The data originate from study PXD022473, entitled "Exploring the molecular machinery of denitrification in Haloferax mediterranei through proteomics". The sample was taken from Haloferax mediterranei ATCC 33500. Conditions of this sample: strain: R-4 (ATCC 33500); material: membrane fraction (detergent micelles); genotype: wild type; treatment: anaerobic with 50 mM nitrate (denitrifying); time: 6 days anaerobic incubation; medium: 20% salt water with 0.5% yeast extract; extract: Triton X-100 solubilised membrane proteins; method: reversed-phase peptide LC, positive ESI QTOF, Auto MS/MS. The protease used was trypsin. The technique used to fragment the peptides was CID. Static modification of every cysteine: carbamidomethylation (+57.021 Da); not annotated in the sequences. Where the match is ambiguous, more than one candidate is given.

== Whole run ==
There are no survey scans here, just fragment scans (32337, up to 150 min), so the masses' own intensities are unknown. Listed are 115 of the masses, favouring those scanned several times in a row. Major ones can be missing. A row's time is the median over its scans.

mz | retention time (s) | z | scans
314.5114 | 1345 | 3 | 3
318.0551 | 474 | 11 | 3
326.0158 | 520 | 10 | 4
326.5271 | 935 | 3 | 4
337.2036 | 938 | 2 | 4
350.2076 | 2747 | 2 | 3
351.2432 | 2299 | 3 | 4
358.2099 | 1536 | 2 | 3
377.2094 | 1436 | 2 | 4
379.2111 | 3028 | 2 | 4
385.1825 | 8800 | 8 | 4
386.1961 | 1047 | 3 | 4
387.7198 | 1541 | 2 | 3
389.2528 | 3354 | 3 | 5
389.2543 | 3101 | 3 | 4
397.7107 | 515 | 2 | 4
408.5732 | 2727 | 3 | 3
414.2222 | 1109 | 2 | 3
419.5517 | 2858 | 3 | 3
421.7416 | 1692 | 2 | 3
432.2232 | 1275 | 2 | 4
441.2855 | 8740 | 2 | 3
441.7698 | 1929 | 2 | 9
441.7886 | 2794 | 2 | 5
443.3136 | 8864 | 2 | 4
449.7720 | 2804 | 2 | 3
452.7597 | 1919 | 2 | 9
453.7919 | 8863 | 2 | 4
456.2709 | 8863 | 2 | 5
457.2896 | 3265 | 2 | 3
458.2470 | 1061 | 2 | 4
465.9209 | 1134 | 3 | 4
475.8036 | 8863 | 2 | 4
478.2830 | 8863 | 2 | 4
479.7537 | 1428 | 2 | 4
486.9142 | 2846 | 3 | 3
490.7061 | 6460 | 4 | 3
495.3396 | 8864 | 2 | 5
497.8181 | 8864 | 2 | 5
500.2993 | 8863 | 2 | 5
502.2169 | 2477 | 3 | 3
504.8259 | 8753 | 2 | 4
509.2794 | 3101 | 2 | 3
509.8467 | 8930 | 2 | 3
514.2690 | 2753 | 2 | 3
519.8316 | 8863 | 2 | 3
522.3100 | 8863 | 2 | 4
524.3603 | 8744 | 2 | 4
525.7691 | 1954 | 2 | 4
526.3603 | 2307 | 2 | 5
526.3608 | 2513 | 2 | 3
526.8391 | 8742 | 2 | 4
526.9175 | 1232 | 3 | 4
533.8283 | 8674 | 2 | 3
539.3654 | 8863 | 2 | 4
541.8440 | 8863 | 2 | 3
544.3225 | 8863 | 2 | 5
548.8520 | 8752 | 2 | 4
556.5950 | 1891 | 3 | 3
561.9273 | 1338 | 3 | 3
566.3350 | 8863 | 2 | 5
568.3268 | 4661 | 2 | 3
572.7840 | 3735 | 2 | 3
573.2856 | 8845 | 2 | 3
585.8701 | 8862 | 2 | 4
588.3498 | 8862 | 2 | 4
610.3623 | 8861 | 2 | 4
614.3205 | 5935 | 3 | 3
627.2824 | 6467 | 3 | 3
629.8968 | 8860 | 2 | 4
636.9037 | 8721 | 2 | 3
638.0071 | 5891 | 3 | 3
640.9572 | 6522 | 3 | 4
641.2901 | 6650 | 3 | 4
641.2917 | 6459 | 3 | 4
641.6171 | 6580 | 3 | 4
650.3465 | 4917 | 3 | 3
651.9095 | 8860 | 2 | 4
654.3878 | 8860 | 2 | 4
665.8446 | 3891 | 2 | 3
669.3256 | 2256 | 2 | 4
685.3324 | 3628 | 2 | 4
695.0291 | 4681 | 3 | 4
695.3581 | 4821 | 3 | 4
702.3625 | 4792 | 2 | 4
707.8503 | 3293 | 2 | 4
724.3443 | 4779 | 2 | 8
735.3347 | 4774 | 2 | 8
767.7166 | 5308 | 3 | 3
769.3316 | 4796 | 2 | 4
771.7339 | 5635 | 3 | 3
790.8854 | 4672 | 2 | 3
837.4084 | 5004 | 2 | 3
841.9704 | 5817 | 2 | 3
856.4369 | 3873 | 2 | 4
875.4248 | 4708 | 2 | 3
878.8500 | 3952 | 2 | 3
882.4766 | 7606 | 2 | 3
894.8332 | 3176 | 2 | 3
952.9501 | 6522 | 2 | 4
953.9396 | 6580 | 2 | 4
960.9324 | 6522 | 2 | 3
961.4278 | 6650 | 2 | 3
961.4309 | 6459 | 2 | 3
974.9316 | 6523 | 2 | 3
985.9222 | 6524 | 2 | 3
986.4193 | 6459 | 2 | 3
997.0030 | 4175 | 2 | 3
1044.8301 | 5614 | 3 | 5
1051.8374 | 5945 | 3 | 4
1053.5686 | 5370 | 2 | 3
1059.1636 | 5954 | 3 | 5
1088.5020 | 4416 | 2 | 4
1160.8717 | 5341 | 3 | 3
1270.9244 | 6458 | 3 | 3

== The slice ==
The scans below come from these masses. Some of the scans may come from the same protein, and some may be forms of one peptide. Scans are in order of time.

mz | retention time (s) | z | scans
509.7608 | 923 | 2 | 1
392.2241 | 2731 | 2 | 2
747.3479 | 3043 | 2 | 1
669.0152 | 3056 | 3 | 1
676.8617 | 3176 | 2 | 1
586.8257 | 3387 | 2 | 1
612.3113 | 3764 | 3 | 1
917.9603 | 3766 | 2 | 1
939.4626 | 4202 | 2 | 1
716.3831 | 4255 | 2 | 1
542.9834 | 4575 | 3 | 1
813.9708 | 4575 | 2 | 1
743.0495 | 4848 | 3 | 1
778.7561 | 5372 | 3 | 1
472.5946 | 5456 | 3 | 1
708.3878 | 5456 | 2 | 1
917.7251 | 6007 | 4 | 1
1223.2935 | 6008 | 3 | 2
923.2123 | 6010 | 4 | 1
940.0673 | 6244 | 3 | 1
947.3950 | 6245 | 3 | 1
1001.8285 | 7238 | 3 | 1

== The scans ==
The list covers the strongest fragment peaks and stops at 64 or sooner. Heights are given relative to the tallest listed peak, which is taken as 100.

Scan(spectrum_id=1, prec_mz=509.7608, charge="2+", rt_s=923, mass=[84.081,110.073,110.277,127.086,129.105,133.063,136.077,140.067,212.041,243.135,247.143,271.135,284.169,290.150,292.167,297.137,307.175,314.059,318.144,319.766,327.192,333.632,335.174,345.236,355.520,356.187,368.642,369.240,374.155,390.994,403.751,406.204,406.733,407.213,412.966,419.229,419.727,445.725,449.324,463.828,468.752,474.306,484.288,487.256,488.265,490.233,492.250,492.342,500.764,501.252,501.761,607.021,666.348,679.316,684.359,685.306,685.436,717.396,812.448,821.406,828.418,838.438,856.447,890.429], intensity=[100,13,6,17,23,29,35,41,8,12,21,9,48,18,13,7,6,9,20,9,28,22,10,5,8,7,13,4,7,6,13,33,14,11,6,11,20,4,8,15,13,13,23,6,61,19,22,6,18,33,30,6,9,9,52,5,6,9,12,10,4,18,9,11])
Potential peptides: no confident match

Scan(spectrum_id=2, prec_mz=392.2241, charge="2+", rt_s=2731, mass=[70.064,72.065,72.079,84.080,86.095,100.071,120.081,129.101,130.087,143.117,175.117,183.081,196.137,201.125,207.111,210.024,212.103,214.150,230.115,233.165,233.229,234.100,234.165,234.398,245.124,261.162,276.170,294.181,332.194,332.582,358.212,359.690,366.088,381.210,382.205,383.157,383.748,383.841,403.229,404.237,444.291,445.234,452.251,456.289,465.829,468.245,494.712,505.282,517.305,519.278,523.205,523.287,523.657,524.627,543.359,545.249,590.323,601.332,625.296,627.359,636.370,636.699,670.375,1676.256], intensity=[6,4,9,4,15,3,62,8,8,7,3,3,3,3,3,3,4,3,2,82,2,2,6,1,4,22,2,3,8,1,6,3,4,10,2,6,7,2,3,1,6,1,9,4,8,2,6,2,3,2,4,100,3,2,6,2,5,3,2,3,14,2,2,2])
Potential peptides: {"FIAASFK": "99%"}
Source protein: Phosphate-specific transport system accessory protein PhoU (phoU2, I3R763)
Assignments: immonium K-NH3 at 84.080; immonium L/I at 86.095; immonium F at 120.081; y1-H2O at 129.101; y1-NH3 at 130.087; internal AAS-H2O at 212.103; internal AAS at 230.115; a2 at 233.165; b2 at 261.162; y2-H2O at 276.170; y2 at 294.181; b3 at 332.194; y3 at 381.210; b4 at 403.229; y4 at 452.251; y5-H2O at 505.282; y5 at 523.287; y6 at 636.370

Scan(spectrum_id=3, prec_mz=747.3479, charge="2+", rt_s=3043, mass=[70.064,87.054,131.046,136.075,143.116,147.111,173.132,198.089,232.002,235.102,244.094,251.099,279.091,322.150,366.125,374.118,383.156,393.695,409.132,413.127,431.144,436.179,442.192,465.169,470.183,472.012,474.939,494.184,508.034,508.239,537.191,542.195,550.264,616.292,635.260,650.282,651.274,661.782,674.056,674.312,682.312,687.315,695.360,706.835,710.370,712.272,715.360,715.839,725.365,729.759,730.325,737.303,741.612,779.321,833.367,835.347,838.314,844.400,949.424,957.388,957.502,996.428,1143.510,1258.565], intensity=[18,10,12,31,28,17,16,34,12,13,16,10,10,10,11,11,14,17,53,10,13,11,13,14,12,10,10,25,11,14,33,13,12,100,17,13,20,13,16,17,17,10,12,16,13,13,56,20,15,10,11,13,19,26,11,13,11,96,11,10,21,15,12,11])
Potential peptides: {"(+43.01)-SYDQIEVPADGEK": "90%"}
Source protein: Isocitrate dehydrogenase (NADP(+)) (icd, I3R7T1)
Assignments: immonium P at 70.064; b1 at 131.046; immonium Y at 136.075; y1 at 147.111; internal DQ at 244.094; b3 at 409.132; b4 at 537.191; y6 at 616.292; b5 at 650.282; y12 2+ at 682.312; y7 at 715.360; b6 at 779.321; y8 at 844.400; y9 at 957.502; b10-H2O at 1143.510

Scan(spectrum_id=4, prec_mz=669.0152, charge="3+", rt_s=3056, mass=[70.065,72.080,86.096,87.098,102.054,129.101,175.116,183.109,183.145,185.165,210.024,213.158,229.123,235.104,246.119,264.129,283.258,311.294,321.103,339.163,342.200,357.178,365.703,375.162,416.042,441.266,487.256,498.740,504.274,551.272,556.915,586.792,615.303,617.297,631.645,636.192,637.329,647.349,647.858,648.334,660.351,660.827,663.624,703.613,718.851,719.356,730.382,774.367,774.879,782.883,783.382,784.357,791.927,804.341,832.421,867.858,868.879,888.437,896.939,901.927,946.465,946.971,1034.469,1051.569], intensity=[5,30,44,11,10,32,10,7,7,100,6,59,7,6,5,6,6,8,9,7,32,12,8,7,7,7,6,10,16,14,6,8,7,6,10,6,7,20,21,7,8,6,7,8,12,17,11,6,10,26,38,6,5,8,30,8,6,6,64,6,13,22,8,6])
Potential peptides: {"LVEVQYTAGGEKPEDLTR": "99%"}
Source protein: PH domain-containing protein (HFX_2119, I3R6F0)
Assignments: immonium P at 70.065; immonium V at 72.080; immonium L/I at 86.096; immonium L/I iso1 at 87.098; immonium E at 102.054; y1 at 175.116; a2 at 185.165; b2 at 213.158; b3 at 342.200; y6-NH3 2+ at 357.178; b4 at 441.266; y4-NH3 at 487.256; y4 at 504.274; y10 2+ at 551.272; y11 2+ at 586.792; y5-H2O at 615.303; y12 2+ at 637.329; y13 2+ at 718.851; y13 2+ iso1 at 719.356; y6 at 730.382; y14-NH3 2+ at 774.367; y14 2+ at 782.883; y14 2+ iso1 at 783.382; y15 2+ at 832.421; y16-NH3 2+ at 888.437; y16 2+ at 896.939; y17 2+ at 946.465; y17 2+ iso1 at 946.971

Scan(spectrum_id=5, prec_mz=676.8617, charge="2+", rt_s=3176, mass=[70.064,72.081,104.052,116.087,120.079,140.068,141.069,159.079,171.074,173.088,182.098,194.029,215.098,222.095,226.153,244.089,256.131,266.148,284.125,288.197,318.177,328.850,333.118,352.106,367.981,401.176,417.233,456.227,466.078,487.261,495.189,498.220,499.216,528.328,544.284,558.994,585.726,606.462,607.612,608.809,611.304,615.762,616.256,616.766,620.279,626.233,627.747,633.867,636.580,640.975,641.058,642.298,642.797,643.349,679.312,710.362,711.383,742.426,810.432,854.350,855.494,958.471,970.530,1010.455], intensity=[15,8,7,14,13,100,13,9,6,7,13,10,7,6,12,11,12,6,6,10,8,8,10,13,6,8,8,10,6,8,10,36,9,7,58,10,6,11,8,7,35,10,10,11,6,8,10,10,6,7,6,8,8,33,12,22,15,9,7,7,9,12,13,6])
Potential peptides: no peptide assigned

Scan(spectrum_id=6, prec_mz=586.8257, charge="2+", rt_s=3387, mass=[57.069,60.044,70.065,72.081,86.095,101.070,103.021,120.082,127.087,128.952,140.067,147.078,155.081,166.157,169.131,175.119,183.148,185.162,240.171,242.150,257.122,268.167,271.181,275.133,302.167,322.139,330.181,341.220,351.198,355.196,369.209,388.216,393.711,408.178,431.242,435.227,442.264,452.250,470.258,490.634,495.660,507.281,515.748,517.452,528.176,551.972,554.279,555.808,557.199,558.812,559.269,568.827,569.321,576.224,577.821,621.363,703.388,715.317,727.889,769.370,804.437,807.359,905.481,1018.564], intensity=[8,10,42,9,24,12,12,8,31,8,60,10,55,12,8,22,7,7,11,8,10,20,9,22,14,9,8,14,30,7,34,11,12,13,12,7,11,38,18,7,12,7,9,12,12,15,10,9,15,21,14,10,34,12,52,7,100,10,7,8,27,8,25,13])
Potential peptides: {"GPLTTPVGAGFR": "90%"}
Source protein: Isocitrate dehydrogenase (NADP(+)) (icd, I3R7T1)
Assignments: immonium P at 70.065; immonium V at 72.081; immonium L/I at 86.095; immonium F at 120.082; a2 at 127.087; b2 at 155.081; y1 at 175.119; a3 at 240.171; b3 at 268.167; a4 at 341.220; b4-H2O at 351.198; internal TPVG at 355.196; b4 at 369.209; y8-H2O 2+ at 393.711; a5 at 442.264; b5-H2O at 452.250; b5 at 470.258; precursor-H2O 2+ at 577.821; y7 at 703.388; y8 at 804.437; y9 at 905.481; y10 at 1018.564

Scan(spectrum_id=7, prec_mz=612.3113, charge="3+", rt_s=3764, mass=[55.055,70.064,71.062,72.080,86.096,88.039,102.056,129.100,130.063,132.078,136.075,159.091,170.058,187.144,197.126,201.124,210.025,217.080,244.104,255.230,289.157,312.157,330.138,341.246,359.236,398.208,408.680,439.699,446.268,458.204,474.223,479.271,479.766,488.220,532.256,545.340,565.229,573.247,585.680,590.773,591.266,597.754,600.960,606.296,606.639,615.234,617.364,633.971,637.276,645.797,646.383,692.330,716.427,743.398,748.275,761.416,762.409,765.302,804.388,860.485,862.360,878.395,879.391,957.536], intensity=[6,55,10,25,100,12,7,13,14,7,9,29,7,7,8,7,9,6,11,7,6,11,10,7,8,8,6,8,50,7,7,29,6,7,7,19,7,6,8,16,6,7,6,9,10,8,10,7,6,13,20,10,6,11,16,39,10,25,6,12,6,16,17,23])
Potential peptides: {"DKYDENLPVDTVSAIR": "99%"}
Source protein: Isocitrate dehydrogenase (NADP(+)) (icd, I3R7T1)
Assignments: immonium P at 70.064; immonium V at 72.080; immonium L/I at 86.096; a1 at 88.039; immonium E at 102.056; immonium Y at 136.075; internal TV at 201.124; internal DT at 217.080; internal PVD at 312.157; y3 at 359.236; b7 2+ at 439.699; y4 at 446.268; y9 2+ at 479.271; b8 2+ at 488.220; y5 at 545.340; precursor-H2O 3+ at 606.296; precursor-NH3 3+ at 606.639; b11-NH3 2+ at 637.276; b11 2+ at 645.797; y6 at 646.383; y7-H2O at 743.398; b6-NH3 at 748.275; y7 at 761.416; b6 at 765.302; y8 at 860.485; b7 at 878.395; b7 iso1 at 879.391; y9 at 957.536

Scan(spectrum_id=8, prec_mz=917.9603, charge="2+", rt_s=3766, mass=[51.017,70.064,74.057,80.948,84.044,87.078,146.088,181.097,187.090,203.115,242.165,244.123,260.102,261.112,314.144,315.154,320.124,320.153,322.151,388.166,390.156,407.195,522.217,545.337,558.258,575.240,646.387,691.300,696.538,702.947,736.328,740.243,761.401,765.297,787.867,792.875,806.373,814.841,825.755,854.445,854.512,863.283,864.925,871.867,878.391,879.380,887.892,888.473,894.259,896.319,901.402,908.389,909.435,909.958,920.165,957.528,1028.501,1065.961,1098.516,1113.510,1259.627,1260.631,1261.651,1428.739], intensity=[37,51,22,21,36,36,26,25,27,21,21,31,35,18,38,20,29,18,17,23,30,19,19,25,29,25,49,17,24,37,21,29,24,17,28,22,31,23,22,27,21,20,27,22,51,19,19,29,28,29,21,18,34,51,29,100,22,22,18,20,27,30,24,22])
The same neutral mass as scan 7, at another charge and at about the same time. Recurring here: scan 7's b6, b7, y5, y6, y7 and y9.
Potential peptides: {"DKYDENLPVDTVSAIR": "90%"}
Source protein: Isocitrate dehydrogenase (NADP(+)) (icd, I3R7T1)
Assignments: immonium P at 70.064; immonium E-H2O at 84.044; b3 at 407.195; b4 at 522.217; y5 at 545.337; y6 at 646.387; y7 at 761.401; b6 at 765.297; b7 at 878.391; precursor-NH3 2+ at 909.435; y9 at 957.528; y13 at 1428.739

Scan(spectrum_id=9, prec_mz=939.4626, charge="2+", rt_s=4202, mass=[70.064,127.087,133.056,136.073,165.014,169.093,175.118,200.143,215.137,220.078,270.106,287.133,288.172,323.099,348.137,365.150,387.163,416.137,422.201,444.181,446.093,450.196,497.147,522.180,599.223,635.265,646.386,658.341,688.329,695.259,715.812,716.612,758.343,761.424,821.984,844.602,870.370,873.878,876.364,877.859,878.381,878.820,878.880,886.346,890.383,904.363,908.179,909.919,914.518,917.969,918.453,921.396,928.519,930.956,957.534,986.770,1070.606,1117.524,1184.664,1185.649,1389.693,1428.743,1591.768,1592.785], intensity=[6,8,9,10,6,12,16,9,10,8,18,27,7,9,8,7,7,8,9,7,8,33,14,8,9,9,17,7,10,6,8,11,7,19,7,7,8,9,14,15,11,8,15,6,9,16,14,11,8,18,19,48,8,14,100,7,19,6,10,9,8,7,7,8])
Against scan 7, this peptide measures about 43.00 Da heavier. Recurring here: scan 7's y6, y7 and y9. Shifted by that mass: that scan's b7 to 921.396.
Potential peptides: {"(+43.01)-DKYDENLPVDTVSAIR": "65%", "DK(+43.01)YDENLPVDTVSAIR": "20%"}
Same sequence; the site is what is uncertain.
Source protein: Isocitrate dehydrogenase (NADP(+)) (icd, I3R7T1)
Assignments, taking the likeliest candidate: immonium P at 70.064; immonium Y at 136.073; y1 at 175.118; b2-NH3 at 270.106; b2 at 287.133; a3 at 422.201; b3 at 450.196; internal YDEN at 522.180; y6 at 646.386; y7 at 761.424; b7-NH3 at 904.363; b7 at 921.396; precursor-NH3 2+ at 930.956; y9 at 957.534; y10 at 1070.606; b9 at 1117.524; y11 at 1184.664; y13 at 1428.743; y14 at 1591.768

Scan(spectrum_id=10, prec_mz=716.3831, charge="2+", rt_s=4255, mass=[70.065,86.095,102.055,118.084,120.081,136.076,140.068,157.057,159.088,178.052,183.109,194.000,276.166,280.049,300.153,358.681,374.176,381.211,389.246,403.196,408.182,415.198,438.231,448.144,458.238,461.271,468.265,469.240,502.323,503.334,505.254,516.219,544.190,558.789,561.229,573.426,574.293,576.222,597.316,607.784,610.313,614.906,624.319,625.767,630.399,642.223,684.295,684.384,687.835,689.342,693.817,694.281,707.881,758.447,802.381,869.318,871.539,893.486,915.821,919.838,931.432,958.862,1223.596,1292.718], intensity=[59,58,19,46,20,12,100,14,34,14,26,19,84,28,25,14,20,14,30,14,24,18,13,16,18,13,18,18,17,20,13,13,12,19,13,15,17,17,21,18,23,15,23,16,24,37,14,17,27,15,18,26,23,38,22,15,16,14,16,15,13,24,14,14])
Potential peptides: {"IADNM(+15.99)LQQLLTR": "99%"}
Source protein: Isocitrate dehydrogenase (NADP(+)) (icd, I3R7T1)
Assignments: immonium L/I at 86.095; y2 at 276.166; b3 at 300.153; y3 at 389.246; internal ADNM(+15.99) at 448.144; y4 at 502.323; b5 at 561.229; b6-CH4SO at 610.313; y10 2+ at 624.319; y5 at 630.399; precursor-CH4SO 2+ at 684.384; precursor-NH3 2+ at 707.881; y6 at 758.447; b7 at 802.381; y7 at 871.539

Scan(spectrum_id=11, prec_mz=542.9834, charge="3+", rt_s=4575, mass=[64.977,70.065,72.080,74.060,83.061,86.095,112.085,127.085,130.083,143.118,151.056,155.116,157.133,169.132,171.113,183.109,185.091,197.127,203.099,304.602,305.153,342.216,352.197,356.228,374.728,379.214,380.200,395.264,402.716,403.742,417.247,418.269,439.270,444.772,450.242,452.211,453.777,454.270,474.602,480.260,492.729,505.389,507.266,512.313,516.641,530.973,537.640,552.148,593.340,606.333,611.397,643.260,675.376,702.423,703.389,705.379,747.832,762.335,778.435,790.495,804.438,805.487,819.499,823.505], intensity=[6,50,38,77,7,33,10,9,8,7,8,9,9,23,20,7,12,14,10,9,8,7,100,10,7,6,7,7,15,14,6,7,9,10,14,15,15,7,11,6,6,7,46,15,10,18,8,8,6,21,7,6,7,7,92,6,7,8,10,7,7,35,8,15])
Relative to scan 6, the neutral mass is about 454.29 Da heavier. The peaks in common include scan 6's y7 and y8. Moved by the same mass: that scan's b4 to 823.505 (b8 here).
Potential peptides: {"VAIK(+43.01)GPLTTPVGAGFR": "75%"}
Source protein: Isocitrate dehydrogenase (NADP(+)) (icd, I3R7T1), if the peptide is right
Assignments: immonium P at 70.065; immonium V at 72.080; immonium T at 74.060; immonium L/I at 86.095; a2 at 143.118; internal PV-CO at 169.132; b2 at 171.113; internal PV at 197.127; internal IK(+43.01)G at 342.216; y7 2+ at 352.197; internal AIK(+43.01) at 356.228; y3 at 379.214; y8 2+ at 402.716; b8-NH3 2+ at 403.742; y4 at 450.242; b9-H2O 2+ at 453.777; b9-NH3 2+ at 454.270; y5 at 507.266; b5 at 512.313; y6 at 606.333; y7 at 703.389; y8 at 804.438; b8-H2O at 805.487; b8 at 823.505

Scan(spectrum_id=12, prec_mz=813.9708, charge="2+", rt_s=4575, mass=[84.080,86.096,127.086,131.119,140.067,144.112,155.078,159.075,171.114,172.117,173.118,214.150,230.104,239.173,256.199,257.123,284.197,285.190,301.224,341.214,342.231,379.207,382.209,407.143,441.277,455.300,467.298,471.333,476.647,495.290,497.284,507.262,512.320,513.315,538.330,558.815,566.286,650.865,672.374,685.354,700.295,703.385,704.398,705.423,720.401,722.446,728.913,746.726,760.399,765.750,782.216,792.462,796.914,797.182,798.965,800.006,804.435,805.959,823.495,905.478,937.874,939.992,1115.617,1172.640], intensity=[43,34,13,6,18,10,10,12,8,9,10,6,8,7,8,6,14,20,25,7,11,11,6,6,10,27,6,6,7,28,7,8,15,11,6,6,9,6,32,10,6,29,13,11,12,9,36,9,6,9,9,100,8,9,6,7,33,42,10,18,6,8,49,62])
Compared with scan 6, the neutral mass is about 454.29 Da heavier. Shared peaks include scan 6's y7, y8 and y9. Moved by the same mass: scan 6's b3 to 722.446 (b7 here), b4 to 823.495 (b8 here).
Potential peptides: {"VAIK(+43.01)GPLTTPVGAGFR": "90%"}
Source protein: Isocitrate dehydrogenase (NADP(+)) (icd, I3R7T1)
Assignments: immonium L/I at 86.096; b2 at 171.114; a3 at 256.199; b3 at 284.197; internal IK(+43.01) at 285.190; y3 at 379.207; internal PVGAG at 382.209; b4 at 455.300; b5-NH3 at 495.290; y5 at 507.262; b5 at 512.320; y13 2+ at 672.374; y7 at 703.385; b7-NH3 at 705.423; y14-NH3 2+ at 720.401; b7 at 722.446; y14 2+ at 728.913; y8 at 804.435; b8 at 823.495; y9 at 905.478; y11 at 1115.617; y12 at 1172.640

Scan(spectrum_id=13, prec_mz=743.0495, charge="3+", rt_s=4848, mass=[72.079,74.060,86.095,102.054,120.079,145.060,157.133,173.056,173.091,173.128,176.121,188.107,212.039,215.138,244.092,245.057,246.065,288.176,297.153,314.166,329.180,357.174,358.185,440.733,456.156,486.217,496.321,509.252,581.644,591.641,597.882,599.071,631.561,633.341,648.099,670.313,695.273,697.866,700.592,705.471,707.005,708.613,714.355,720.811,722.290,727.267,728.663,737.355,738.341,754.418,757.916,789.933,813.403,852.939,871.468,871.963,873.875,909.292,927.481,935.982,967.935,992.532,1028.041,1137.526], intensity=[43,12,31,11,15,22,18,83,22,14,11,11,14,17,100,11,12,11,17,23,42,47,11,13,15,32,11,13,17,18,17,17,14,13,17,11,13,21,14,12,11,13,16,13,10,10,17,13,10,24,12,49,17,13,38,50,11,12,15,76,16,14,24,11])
Potential peptides: {"(+43.01)-EAIEYAIENDRPSVTLVHK": "90%"}
Source protein: Isocitrate dehydrogenase (NADP(+)) (icd, I3R7T1)
Assignments: immonium V at 72.079; y1 2+ at 74.060; immonium L/I at 86.095; immonium E at 102.054; a1 at 145.060; b1 at 173.056; internal TL at 215.138; b2 at 244.092; a3 at 329.180; b3 at 357.174; b4 at 486.217; y4 at 496.321; y11 2+ at 633.341; y12 2+ at 697.866; y13 2+ at 754.418; y14 2+ at 789.933; y15 2+ at 871.468; y15 2+ iso1 at 871.963; y16-NH3 2+ at 927.481; y16 2+ at 935.982; y17 2+ at 992.532; y18 2+ at 1028.041

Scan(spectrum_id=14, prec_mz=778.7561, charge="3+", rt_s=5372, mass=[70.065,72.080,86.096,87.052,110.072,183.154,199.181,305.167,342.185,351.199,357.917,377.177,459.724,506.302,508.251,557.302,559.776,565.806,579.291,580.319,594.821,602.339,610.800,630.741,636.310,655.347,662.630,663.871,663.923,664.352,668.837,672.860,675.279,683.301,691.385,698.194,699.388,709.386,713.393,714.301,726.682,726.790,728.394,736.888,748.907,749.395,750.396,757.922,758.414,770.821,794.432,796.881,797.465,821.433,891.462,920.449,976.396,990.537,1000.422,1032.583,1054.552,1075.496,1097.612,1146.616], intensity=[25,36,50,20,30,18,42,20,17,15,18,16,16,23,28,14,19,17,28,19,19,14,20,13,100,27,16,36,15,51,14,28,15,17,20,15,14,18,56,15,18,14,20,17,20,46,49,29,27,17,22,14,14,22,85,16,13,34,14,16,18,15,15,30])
Potential peptides: {"LLSIGNHPSLNPTVAALGADAFR": "90%"}
Source protein: Uncharacterized protein (HFX_4122, I3R9A3)
Assignments: immonium P at 70.065; immonium V at 72.080; immonium L/I at 86.096; immonium H at 110.072; a2 at 199.181; y4 at 508.251; y5 at 579.291; y12 2+ at 594.821; y6 at 636.310; b13-H2O 2+ at 663.871; b13-NH3 2+ at 664.352; b13 2+ at 672.860; y14-H2O 2+ at 699.388; b14-H2O 2+ at 713.393; b15-H2O 2+ at 748.907; y7 at 749.395; b15 2+ at 757.922; y9 at 891.462; y10 at 990.537; b10 at 1032.583; y21 2+ at 1054.552; b11 at 1146.616

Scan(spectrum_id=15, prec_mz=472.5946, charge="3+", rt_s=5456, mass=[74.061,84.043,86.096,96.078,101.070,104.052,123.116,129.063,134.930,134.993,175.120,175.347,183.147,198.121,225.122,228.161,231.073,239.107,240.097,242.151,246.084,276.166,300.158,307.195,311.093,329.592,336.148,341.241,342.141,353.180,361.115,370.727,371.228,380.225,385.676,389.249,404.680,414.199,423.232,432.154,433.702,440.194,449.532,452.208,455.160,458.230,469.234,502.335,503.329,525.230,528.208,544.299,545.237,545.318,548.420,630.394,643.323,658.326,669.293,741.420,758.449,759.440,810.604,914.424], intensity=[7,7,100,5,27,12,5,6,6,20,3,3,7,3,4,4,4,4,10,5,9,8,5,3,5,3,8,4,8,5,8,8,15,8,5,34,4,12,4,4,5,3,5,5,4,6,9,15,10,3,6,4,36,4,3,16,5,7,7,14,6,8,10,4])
Relative to scan 10, this peptide measures about 15.99 Da lighter. Shared peaks include that scan's b3, y2, y3, y4, y5 and y6. Moved by the same mass: that scan's b5 to 545.237.
Potential peptides: {"IADNMLQQLLTR": "99%"}
Source protein: Isocitrate dehydrogenase (NADP(+)) (icd, I3R7T1)
Assignments: immonium T at 74.061; immonium Q-NH3 at 84.043; immonium L/I at 86.096; immonium Q at 101.070; immonium M at 104.052; y1 at 175.120; internal LQ at 242.151; y2 at 276.166; b3 at 300.158; internal DNM at 361.115; y6-H2O 2+ at 370.727; y3 at 389.249; b4 at 414.199; internal ADNM at 432.154; y4 at 502.335; b5-NH3 at 528.208; b5 at 545.237; y5 at 630.394; y11-NH3 2+ at 643.323; b6 at 658.326; y6-NH3 at 741.420; y6 at 758.449; b8 at 914.424

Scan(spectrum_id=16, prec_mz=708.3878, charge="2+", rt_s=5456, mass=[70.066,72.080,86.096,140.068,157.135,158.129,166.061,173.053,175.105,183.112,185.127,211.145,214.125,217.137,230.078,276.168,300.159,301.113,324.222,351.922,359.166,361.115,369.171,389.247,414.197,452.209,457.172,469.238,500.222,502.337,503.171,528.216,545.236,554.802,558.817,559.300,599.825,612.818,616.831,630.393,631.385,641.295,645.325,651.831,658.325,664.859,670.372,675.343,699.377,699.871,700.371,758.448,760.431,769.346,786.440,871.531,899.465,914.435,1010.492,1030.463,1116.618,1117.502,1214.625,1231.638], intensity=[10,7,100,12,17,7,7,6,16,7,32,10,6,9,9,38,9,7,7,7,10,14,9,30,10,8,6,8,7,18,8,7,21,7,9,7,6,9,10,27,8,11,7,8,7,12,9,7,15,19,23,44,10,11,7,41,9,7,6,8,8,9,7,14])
Same neutral mass as scan 15, in a different charge state and at about the same time. The peaks in common include that scan's b5, b6, b8, y2, y3, y4, y5 and y6.
Potential peptides: {"IADNMLQQLLTR": "99%"}
Source protein: Isocitrate dehydrogenase (NADP(+)) (icd, I3R7T1)
Assignments: immonium L/I at 86.096; a2 at 157.135; b2 at 185.127; internal DN at 230.078; y2 at 276.168; b3 at 300.159; internal ADN at 301.113; internal DNM at 361.115; y3 at 389.247; b4 at 414.197; y4 at 502.337; b5-NH3 at 528.216; b5 at 545.236; y9 2+ at 558.817; y5 at 630.393; b6-NH3 at 641.295; b6 at 658.325; precursor-H2O 2+ at 699.377; precursor-NH3 2+ at 699.871; precursor-NH3 2+ iso1 at 700.371; y6 at 758.448; b7-NH3 at 769.346; y7 at 871.531; b8 at 914.435; b9-NH3 at 1010.492; y9 at 1116.618; y10-NH3 at 1214.625; y10 at 1231.638

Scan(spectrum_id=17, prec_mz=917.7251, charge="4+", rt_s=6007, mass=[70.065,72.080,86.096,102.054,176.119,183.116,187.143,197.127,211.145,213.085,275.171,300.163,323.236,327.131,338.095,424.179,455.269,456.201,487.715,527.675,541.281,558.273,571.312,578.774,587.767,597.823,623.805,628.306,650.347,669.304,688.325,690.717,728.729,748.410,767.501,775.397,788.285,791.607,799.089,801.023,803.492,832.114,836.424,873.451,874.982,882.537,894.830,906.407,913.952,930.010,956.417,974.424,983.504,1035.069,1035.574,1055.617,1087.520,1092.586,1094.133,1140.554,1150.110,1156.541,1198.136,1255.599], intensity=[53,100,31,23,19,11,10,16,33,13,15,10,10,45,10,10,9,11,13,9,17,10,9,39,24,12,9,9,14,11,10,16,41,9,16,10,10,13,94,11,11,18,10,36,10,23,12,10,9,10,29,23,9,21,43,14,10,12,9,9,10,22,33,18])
Potential peptides: {"ITVDEETGELSVPDNPIIPIIHGDGIGTDVGPAAQK": "90%"}
Source protein: Isocitrate dehydrogenase (NADP(+)) (icd, I3R7T1)
Assignments: immonium P at 70.065; immonium V at 72.080; immonium L/I at 86.096; immonium E at 102.054; a2 at 187.143; b2-H2O at 197.127; internal PI at 211.145; internal PD at 213.085; y2 at 275.171; internal PDN at 327.131; internal PDNP at 424.179; b5 at 558.273; y6 at 571.312; internal PDNPII at 650.347; b6-H2O at 669.304; y24 3+ at 799.089; y25 3+ at 832.114; y18 2+ at 873.451; y19 2+ at 930.010; b9-H2O at 956.417; b9 at 974.424; y21 2+ at 1035.069; y21 2+ iso1 at 1035.574; b10 at 1087.520; b11-H2O at 1156.541; y24 2+ at 1198.136; b12-H2O at 1255.599

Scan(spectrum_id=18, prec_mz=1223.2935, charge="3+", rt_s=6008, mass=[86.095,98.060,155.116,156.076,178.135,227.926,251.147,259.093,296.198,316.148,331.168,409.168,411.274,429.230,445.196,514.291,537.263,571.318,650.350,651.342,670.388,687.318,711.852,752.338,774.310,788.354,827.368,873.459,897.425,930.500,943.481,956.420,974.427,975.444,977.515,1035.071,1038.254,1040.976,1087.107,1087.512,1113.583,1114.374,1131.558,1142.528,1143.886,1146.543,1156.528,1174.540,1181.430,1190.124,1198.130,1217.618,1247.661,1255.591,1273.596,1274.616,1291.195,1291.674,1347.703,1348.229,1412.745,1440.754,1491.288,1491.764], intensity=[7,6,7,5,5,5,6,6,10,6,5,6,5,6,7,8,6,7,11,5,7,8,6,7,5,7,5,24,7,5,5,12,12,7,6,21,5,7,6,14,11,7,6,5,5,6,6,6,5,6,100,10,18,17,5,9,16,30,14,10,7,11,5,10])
The same neutral mass as scan 17, at another charge and at about the same time. Shared peaks include that scan's b9, b10, y6, y18 2+, y21 2+ and y24 2+.
Potential peptides: {"ITVDEETGELSVPDNPIIPIIHGDGIGTDVGPAAQK": "90%"}
Source protein: Isocitrate dehydrogenase (NADP(+)) (icd, I3R7T1)
Assignments: immonium L/I at 86.095; internal IH at 251.147; internal EE at 259.093; b3-H2O at 296.198; internal TVD at 316.148; b4 at 429.230; y5 at 514.291; internal PDNPI at 537.263; y6 at 571.318; internal PDNPII at 650.350; y7 at 670.388; b6 at 687.318; y15 2+ at 711.852; b7 at 788.354; b8-H2O at 827.368; y18 2+ at 873.459; y10 at 943.481; b9-H2O at 956.420; b9 at 974.427; y21 2+ at 1035.071; b10 at 1087.512; y12 at 1113.583; a11 at 1146.543; b11-H2O at 1156.528; b11 at 1174.540; y24 2+ at 1198.130; precursor-NH3 3+ at 1217.618; y25 2+ at 1247.661; b12-H2O at 1255.591; b12 at 1273.596; y26 2+ at 1291.195; y27 2+ at 1347.703; y29 2+ at 1440.754; y30 2+ at 1491.288

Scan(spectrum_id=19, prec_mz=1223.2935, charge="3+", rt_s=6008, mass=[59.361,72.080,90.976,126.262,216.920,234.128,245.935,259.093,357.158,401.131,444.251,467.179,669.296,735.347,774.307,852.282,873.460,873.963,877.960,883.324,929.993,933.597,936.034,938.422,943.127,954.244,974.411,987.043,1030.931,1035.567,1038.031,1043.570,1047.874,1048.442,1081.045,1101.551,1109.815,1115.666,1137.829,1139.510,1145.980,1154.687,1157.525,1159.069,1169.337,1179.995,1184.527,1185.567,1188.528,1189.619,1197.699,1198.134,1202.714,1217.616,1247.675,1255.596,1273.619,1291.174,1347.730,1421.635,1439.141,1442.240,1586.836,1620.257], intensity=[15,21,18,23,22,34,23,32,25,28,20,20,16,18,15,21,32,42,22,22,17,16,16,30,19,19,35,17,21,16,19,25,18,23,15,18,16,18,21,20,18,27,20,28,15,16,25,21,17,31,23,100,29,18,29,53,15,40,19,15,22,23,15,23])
The same precursor as scan 18 and at about the same time. The peaks in common include scan 18's b12, y18 2+, y24 2+, y25 2+, y26 2+ and y27 2+.
Potential peptides: {"ITVDEETGELSVPDNPIIPIIHGDGIGTDVGPAAQK": "60%"}
Source protein: Isocitrate dehydrogenase (NADP(+)) (icd, I3R7T1), if the peptide is right
Assignments: immonium V at 72.080; b6-H2O at 669.296; y18 2+ at 873.460; y18 2+ iso1 at 873.963; y19 2+ at 929.993; y24-NH3 2+ at 1189.619; y24 2+ at 1198.134; precursor-NH3 3+ at 1217.616; y25 2+ at 1247.675; b12-H2O at 1255.596; b12 at 1273.619; y26 2+ at 1291.174; y27 2+ at 1347.730; b28 2+ at 1442.240

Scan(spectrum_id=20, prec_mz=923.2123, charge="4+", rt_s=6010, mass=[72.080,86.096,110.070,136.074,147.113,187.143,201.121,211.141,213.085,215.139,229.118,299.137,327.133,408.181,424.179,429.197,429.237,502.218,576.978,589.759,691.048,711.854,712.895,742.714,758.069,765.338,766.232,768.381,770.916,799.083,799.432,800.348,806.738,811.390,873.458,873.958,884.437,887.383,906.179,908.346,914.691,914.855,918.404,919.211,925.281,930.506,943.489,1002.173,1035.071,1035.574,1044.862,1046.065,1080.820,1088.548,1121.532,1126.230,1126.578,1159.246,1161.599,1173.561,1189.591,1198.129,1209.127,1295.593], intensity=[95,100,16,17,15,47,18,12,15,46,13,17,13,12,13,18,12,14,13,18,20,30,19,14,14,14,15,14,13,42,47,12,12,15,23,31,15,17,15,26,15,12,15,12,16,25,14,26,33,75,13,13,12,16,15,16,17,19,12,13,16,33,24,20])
Potential peptides: {"ITVDEETGELSVPDNPIIPIIHGDGIGTDVGPAAQK and a sodium ion in place of a proton (+21.982 Da), position not fixed by the fragments": "40%"}
Source protein: Isocitrate dehydrogenase (NADP(+)) (icd, I3R7T1), if the peptide is right
Assignments: immonium V at 72.080; immonium L/I at 86.096; immonium H at 110.070; y1 at 147.113; a2 at 187.143; internal TV at 201.121; internal PD at 213.085; b2 at 215.139; b4 at 429.237; y15 2+ at 711.854; y16 2+ at 768.381; y24 3+ at 799.083; y18 2+ at 873.458; y18 2+ iso1 at 873.958; y10 at 943.489; y21 2+ at 1035.071; y21 2+ iso1 at 1035.574; y33 3+ at 1126.230; y34 3+ at 1159.246; y24 2+ at 1198.129; b12 at 1295.593

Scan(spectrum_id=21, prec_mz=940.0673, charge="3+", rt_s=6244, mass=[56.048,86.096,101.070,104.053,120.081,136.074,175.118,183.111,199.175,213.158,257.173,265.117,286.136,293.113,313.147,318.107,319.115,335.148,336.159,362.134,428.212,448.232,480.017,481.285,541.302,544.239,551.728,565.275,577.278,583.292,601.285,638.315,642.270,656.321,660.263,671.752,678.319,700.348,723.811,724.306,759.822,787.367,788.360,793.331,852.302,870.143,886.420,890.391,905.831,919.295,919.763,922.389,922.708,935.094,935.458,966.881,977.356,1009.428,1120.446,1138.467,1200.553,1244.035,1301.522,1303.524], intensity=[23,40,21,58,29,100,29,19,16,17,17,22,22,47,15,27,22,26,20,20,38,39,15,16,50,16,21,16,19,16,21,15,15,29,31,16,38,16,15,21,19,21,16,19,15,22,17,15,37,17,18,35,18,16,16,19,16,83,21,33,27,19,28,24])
Potential peptides: {"IGDAALDMVDQAMDAYESEDTELCR": "99%"}
Source protein: Phosphate-specific transport system accessory protein PhoU (phoU2, I3R763)
Assignments: immonium L/I at 86.096; immonium Q at 101.070; immonium M at 104.053; immonium Y at 136.074; y1 at 175.118; internal YE-CO at 265.117; b3 at 286.136; internal YE at 293.113; y2 at 335.148; b5 at 428.212; y3 at 448.232; b6 at 541.302; y4 at 577.278; b7-H2O at 638.315; y10-H2O 2+ at 642.270; b7 at 656.321; y5 at 678.319; b8 at 787.367; b9 at 886.420; y7 at 922.389; y16 2+ at 966.881; y8 at 1009.428; y9-H2O at 1120.446; y9 at 1138.467; b12 at 1200.553; y10 at 1301.522

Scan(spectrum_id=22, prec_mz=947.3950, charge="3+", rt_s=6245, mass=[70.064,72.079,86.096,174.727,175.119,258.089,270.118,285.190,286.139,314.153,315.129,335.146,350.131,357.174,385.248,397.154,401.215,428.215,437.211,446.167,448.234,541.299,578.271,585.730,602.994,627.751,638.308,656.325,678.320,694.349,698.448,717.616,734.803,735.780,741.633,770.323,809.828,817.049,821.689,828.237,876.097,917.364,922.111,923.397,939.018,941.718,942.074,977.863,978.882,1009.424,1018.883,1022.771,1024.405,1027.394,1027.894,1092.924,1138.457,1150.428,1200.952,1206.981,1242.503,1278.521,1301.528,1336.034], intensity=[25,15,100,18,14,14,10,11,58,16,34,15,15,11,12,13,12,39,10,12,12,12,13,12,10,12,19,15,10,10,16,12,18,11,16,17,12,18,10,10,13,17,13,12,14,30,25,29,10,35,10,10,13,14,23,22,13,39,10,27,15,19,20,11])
Against scan 21, this peptide measures about 21.98 Da heavier. The peaks in common include that scan's b7, y1, y2, y3, y5, y8, y9 and y10. Shifted by that mass, divided by the ion's charge: that scan's y16 2+ to 977.863.
Potential peptides: {"IGDAALDMVDQAMDAYESEDTELCR with a sodium ion in place of a proton (+21.982 Da); the site is not settled": "90%"}
Source protein: Phosphate-specific transport system accessory protein PhoU (phoU2, I3R763)
Assignments: immonium V at 72.079; immonium L/I at 86.096; y1 at 175.119; b3 at 286.139; internal GDAA at 315.129; y2 at 335.146; internal DAY at 350.131; b4 at 357.174; b5 at 428.215; internal QAMD at 446.167; y3 at 448.234; b6 at 541.299; b7-H2O at 638.308; b7 at 656.325; y5 at 678.320; y12-NH3 2+ at 735.780; y13 2+ at 809.828; precursor-NH3 3+ at 941.718; y16 2+ at 977.863; y8 at 1009.424; y17-NH3 2+ at 1018.883; y17 2+ at 1027.394; y17 2+ iso1 at 1027.894; y18 2+ at 1092.924; y9 at 1138.457; y19 2+ at 1150.428; y20 2+ at 1206.981; y21 2+ at 1242.503; y10 at 1301.528

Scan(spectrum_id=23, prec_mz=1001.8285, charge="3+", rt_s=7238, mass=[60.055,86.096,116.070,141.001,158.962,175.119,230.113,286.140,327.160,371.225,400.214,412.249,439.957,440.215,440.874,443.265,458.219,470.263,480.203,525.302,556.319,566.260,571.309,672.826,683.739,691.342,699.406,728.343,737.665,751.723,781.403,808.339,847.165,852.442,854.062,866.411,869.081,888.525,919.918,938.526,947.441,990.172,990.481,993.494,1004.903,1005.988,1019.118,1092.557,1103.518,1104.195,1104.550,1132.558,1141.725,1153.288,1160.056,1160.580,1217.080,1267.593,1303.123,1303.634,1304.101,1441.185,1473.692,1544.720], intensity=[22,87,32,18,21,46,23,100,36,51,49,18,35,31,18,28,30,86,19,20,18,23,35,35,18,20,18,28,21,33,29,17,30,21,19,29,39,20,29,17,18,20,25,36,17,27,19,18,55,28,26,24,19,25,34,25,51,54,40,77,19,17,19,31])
Potential peptides: {"IGDLATNLAQYAIDAEHDVYAEVDIQR": "99%"}
Source protein: Phosphate-specific transport system accessory protein PhoU (phoU2, I3R763)
Assignments: immonium L/I at 86.096; y1 at 175.119; b3 at 286.140; internal LATN at 400.214; b5 at 470.263; b6 at 571.309; y11 2+ at 672.826; y12-H2O 2+ at 728.343; b8-NH3 at 781.403; b9-NH3 at 852.442; b18-H2O 2+ at 947.441; y8 at 993.494; b19 2+ at 1005.988; y9 at 1092.557; y19 2+ at 1103.518; y20 2+ at 1160.056; b11 at 1160.580; y21 2+ at 1217.080; y22 2+ at 1267.593; y23 2+ at 1303.123; y23 2+ iso1 at 1303.634; y12 at 1473.692; y13 at 1544.720

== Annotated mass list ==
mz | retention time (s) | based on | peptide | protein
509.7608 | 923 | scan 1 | no label | -
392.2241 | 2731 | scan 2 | FIAASFK | phoU2
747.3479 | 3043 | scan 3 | (+43.01)-SYDQIEVPADGEK | icd
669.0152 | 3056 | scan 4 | LVEVQYTAGGEKPEDLTR | PH domain-containing protein (I3R6F0)
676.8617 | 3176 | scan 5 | no label | -
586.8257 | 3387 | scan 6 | GPLTTPVGAGFR | icd
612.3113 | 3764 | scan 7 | DKYDENLPVDTVSAIR | icd
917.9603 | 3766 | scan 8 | DKYDENLPVDTVSAIR | icd
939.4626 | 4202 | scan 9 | (+43.01)-DKYDENLPVDTVSAIR (site uncertain) | icd
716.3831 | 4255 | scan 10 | IADNM(+15.99)LQQLLTR | icd
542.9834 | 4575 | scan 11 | VAIK(+43.01)GPLTTPVGAGFR (uncertain) | icd, if the peptide is right
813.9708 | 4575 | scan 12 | VAIK(+43.01)GPLTTPVGAGFR | icd
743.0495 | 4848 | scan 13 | (+43.01)-EAIEYAIENDRPSVTLVHK | icd
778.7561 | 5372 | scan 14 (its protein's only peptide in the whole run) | LLSIGNHPSLNPTVAALGADAFR | Uncharacterized protein (I3R9A3) (rests on one peptide)
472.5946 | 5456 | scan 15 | IADNMLQQLLTR | icd
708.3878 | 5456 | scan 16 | IADNMLQQLLTR | icd
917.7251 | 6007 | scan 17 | ITVDEETGELSVPDNPIIPIIHGDGIGTDVGPAAQK | icd
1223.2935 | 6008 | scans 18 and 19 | ITVDEETGELSVPDNPIIPIIHGDGIGTDVGPAAQK | icd
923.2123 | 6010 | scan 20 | ITVDEETGELSVPDNPIIPIIHGDGIGTDVGPAAQK with a sodium ion in place of a proton (+21.982 Da) (unlocalised) (only a guess) | icd, if the peptide is right
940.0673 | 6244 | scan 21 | IGDAALDMVDQAMDAYESEDTELCR | phoU2
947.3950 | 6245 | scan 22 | IGDAALDMVDQAMDAYESEDTELCR + a sodium ion in place of a proton (+21.982 Da) (site open) | phoU2
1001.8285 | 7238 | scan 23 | IGDLATNLAQYAIDAEHDVYAEVDIQR | phoU2

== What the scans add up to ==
- Scans 2, 21, 22 and 23: 3 peptides of Phosphate-specific transport system accessory protein PhoU (phoU2, I3R763). These scans cover residues 80-86 and 94-145 of its 226 residues.
- Scans 3, 6, 7, 8, 9, 10, 12, 13, 15, 16, 17 and 18: 7 peptides of Isocitrate dehydrogenase (NADP(+)) (icd, I3R7T1). These scans cover residues 2-50, 76-91, 95-110, 210-228 and 280-291 of its 419 residues. Scans 11, 19 and 20 may belong here too.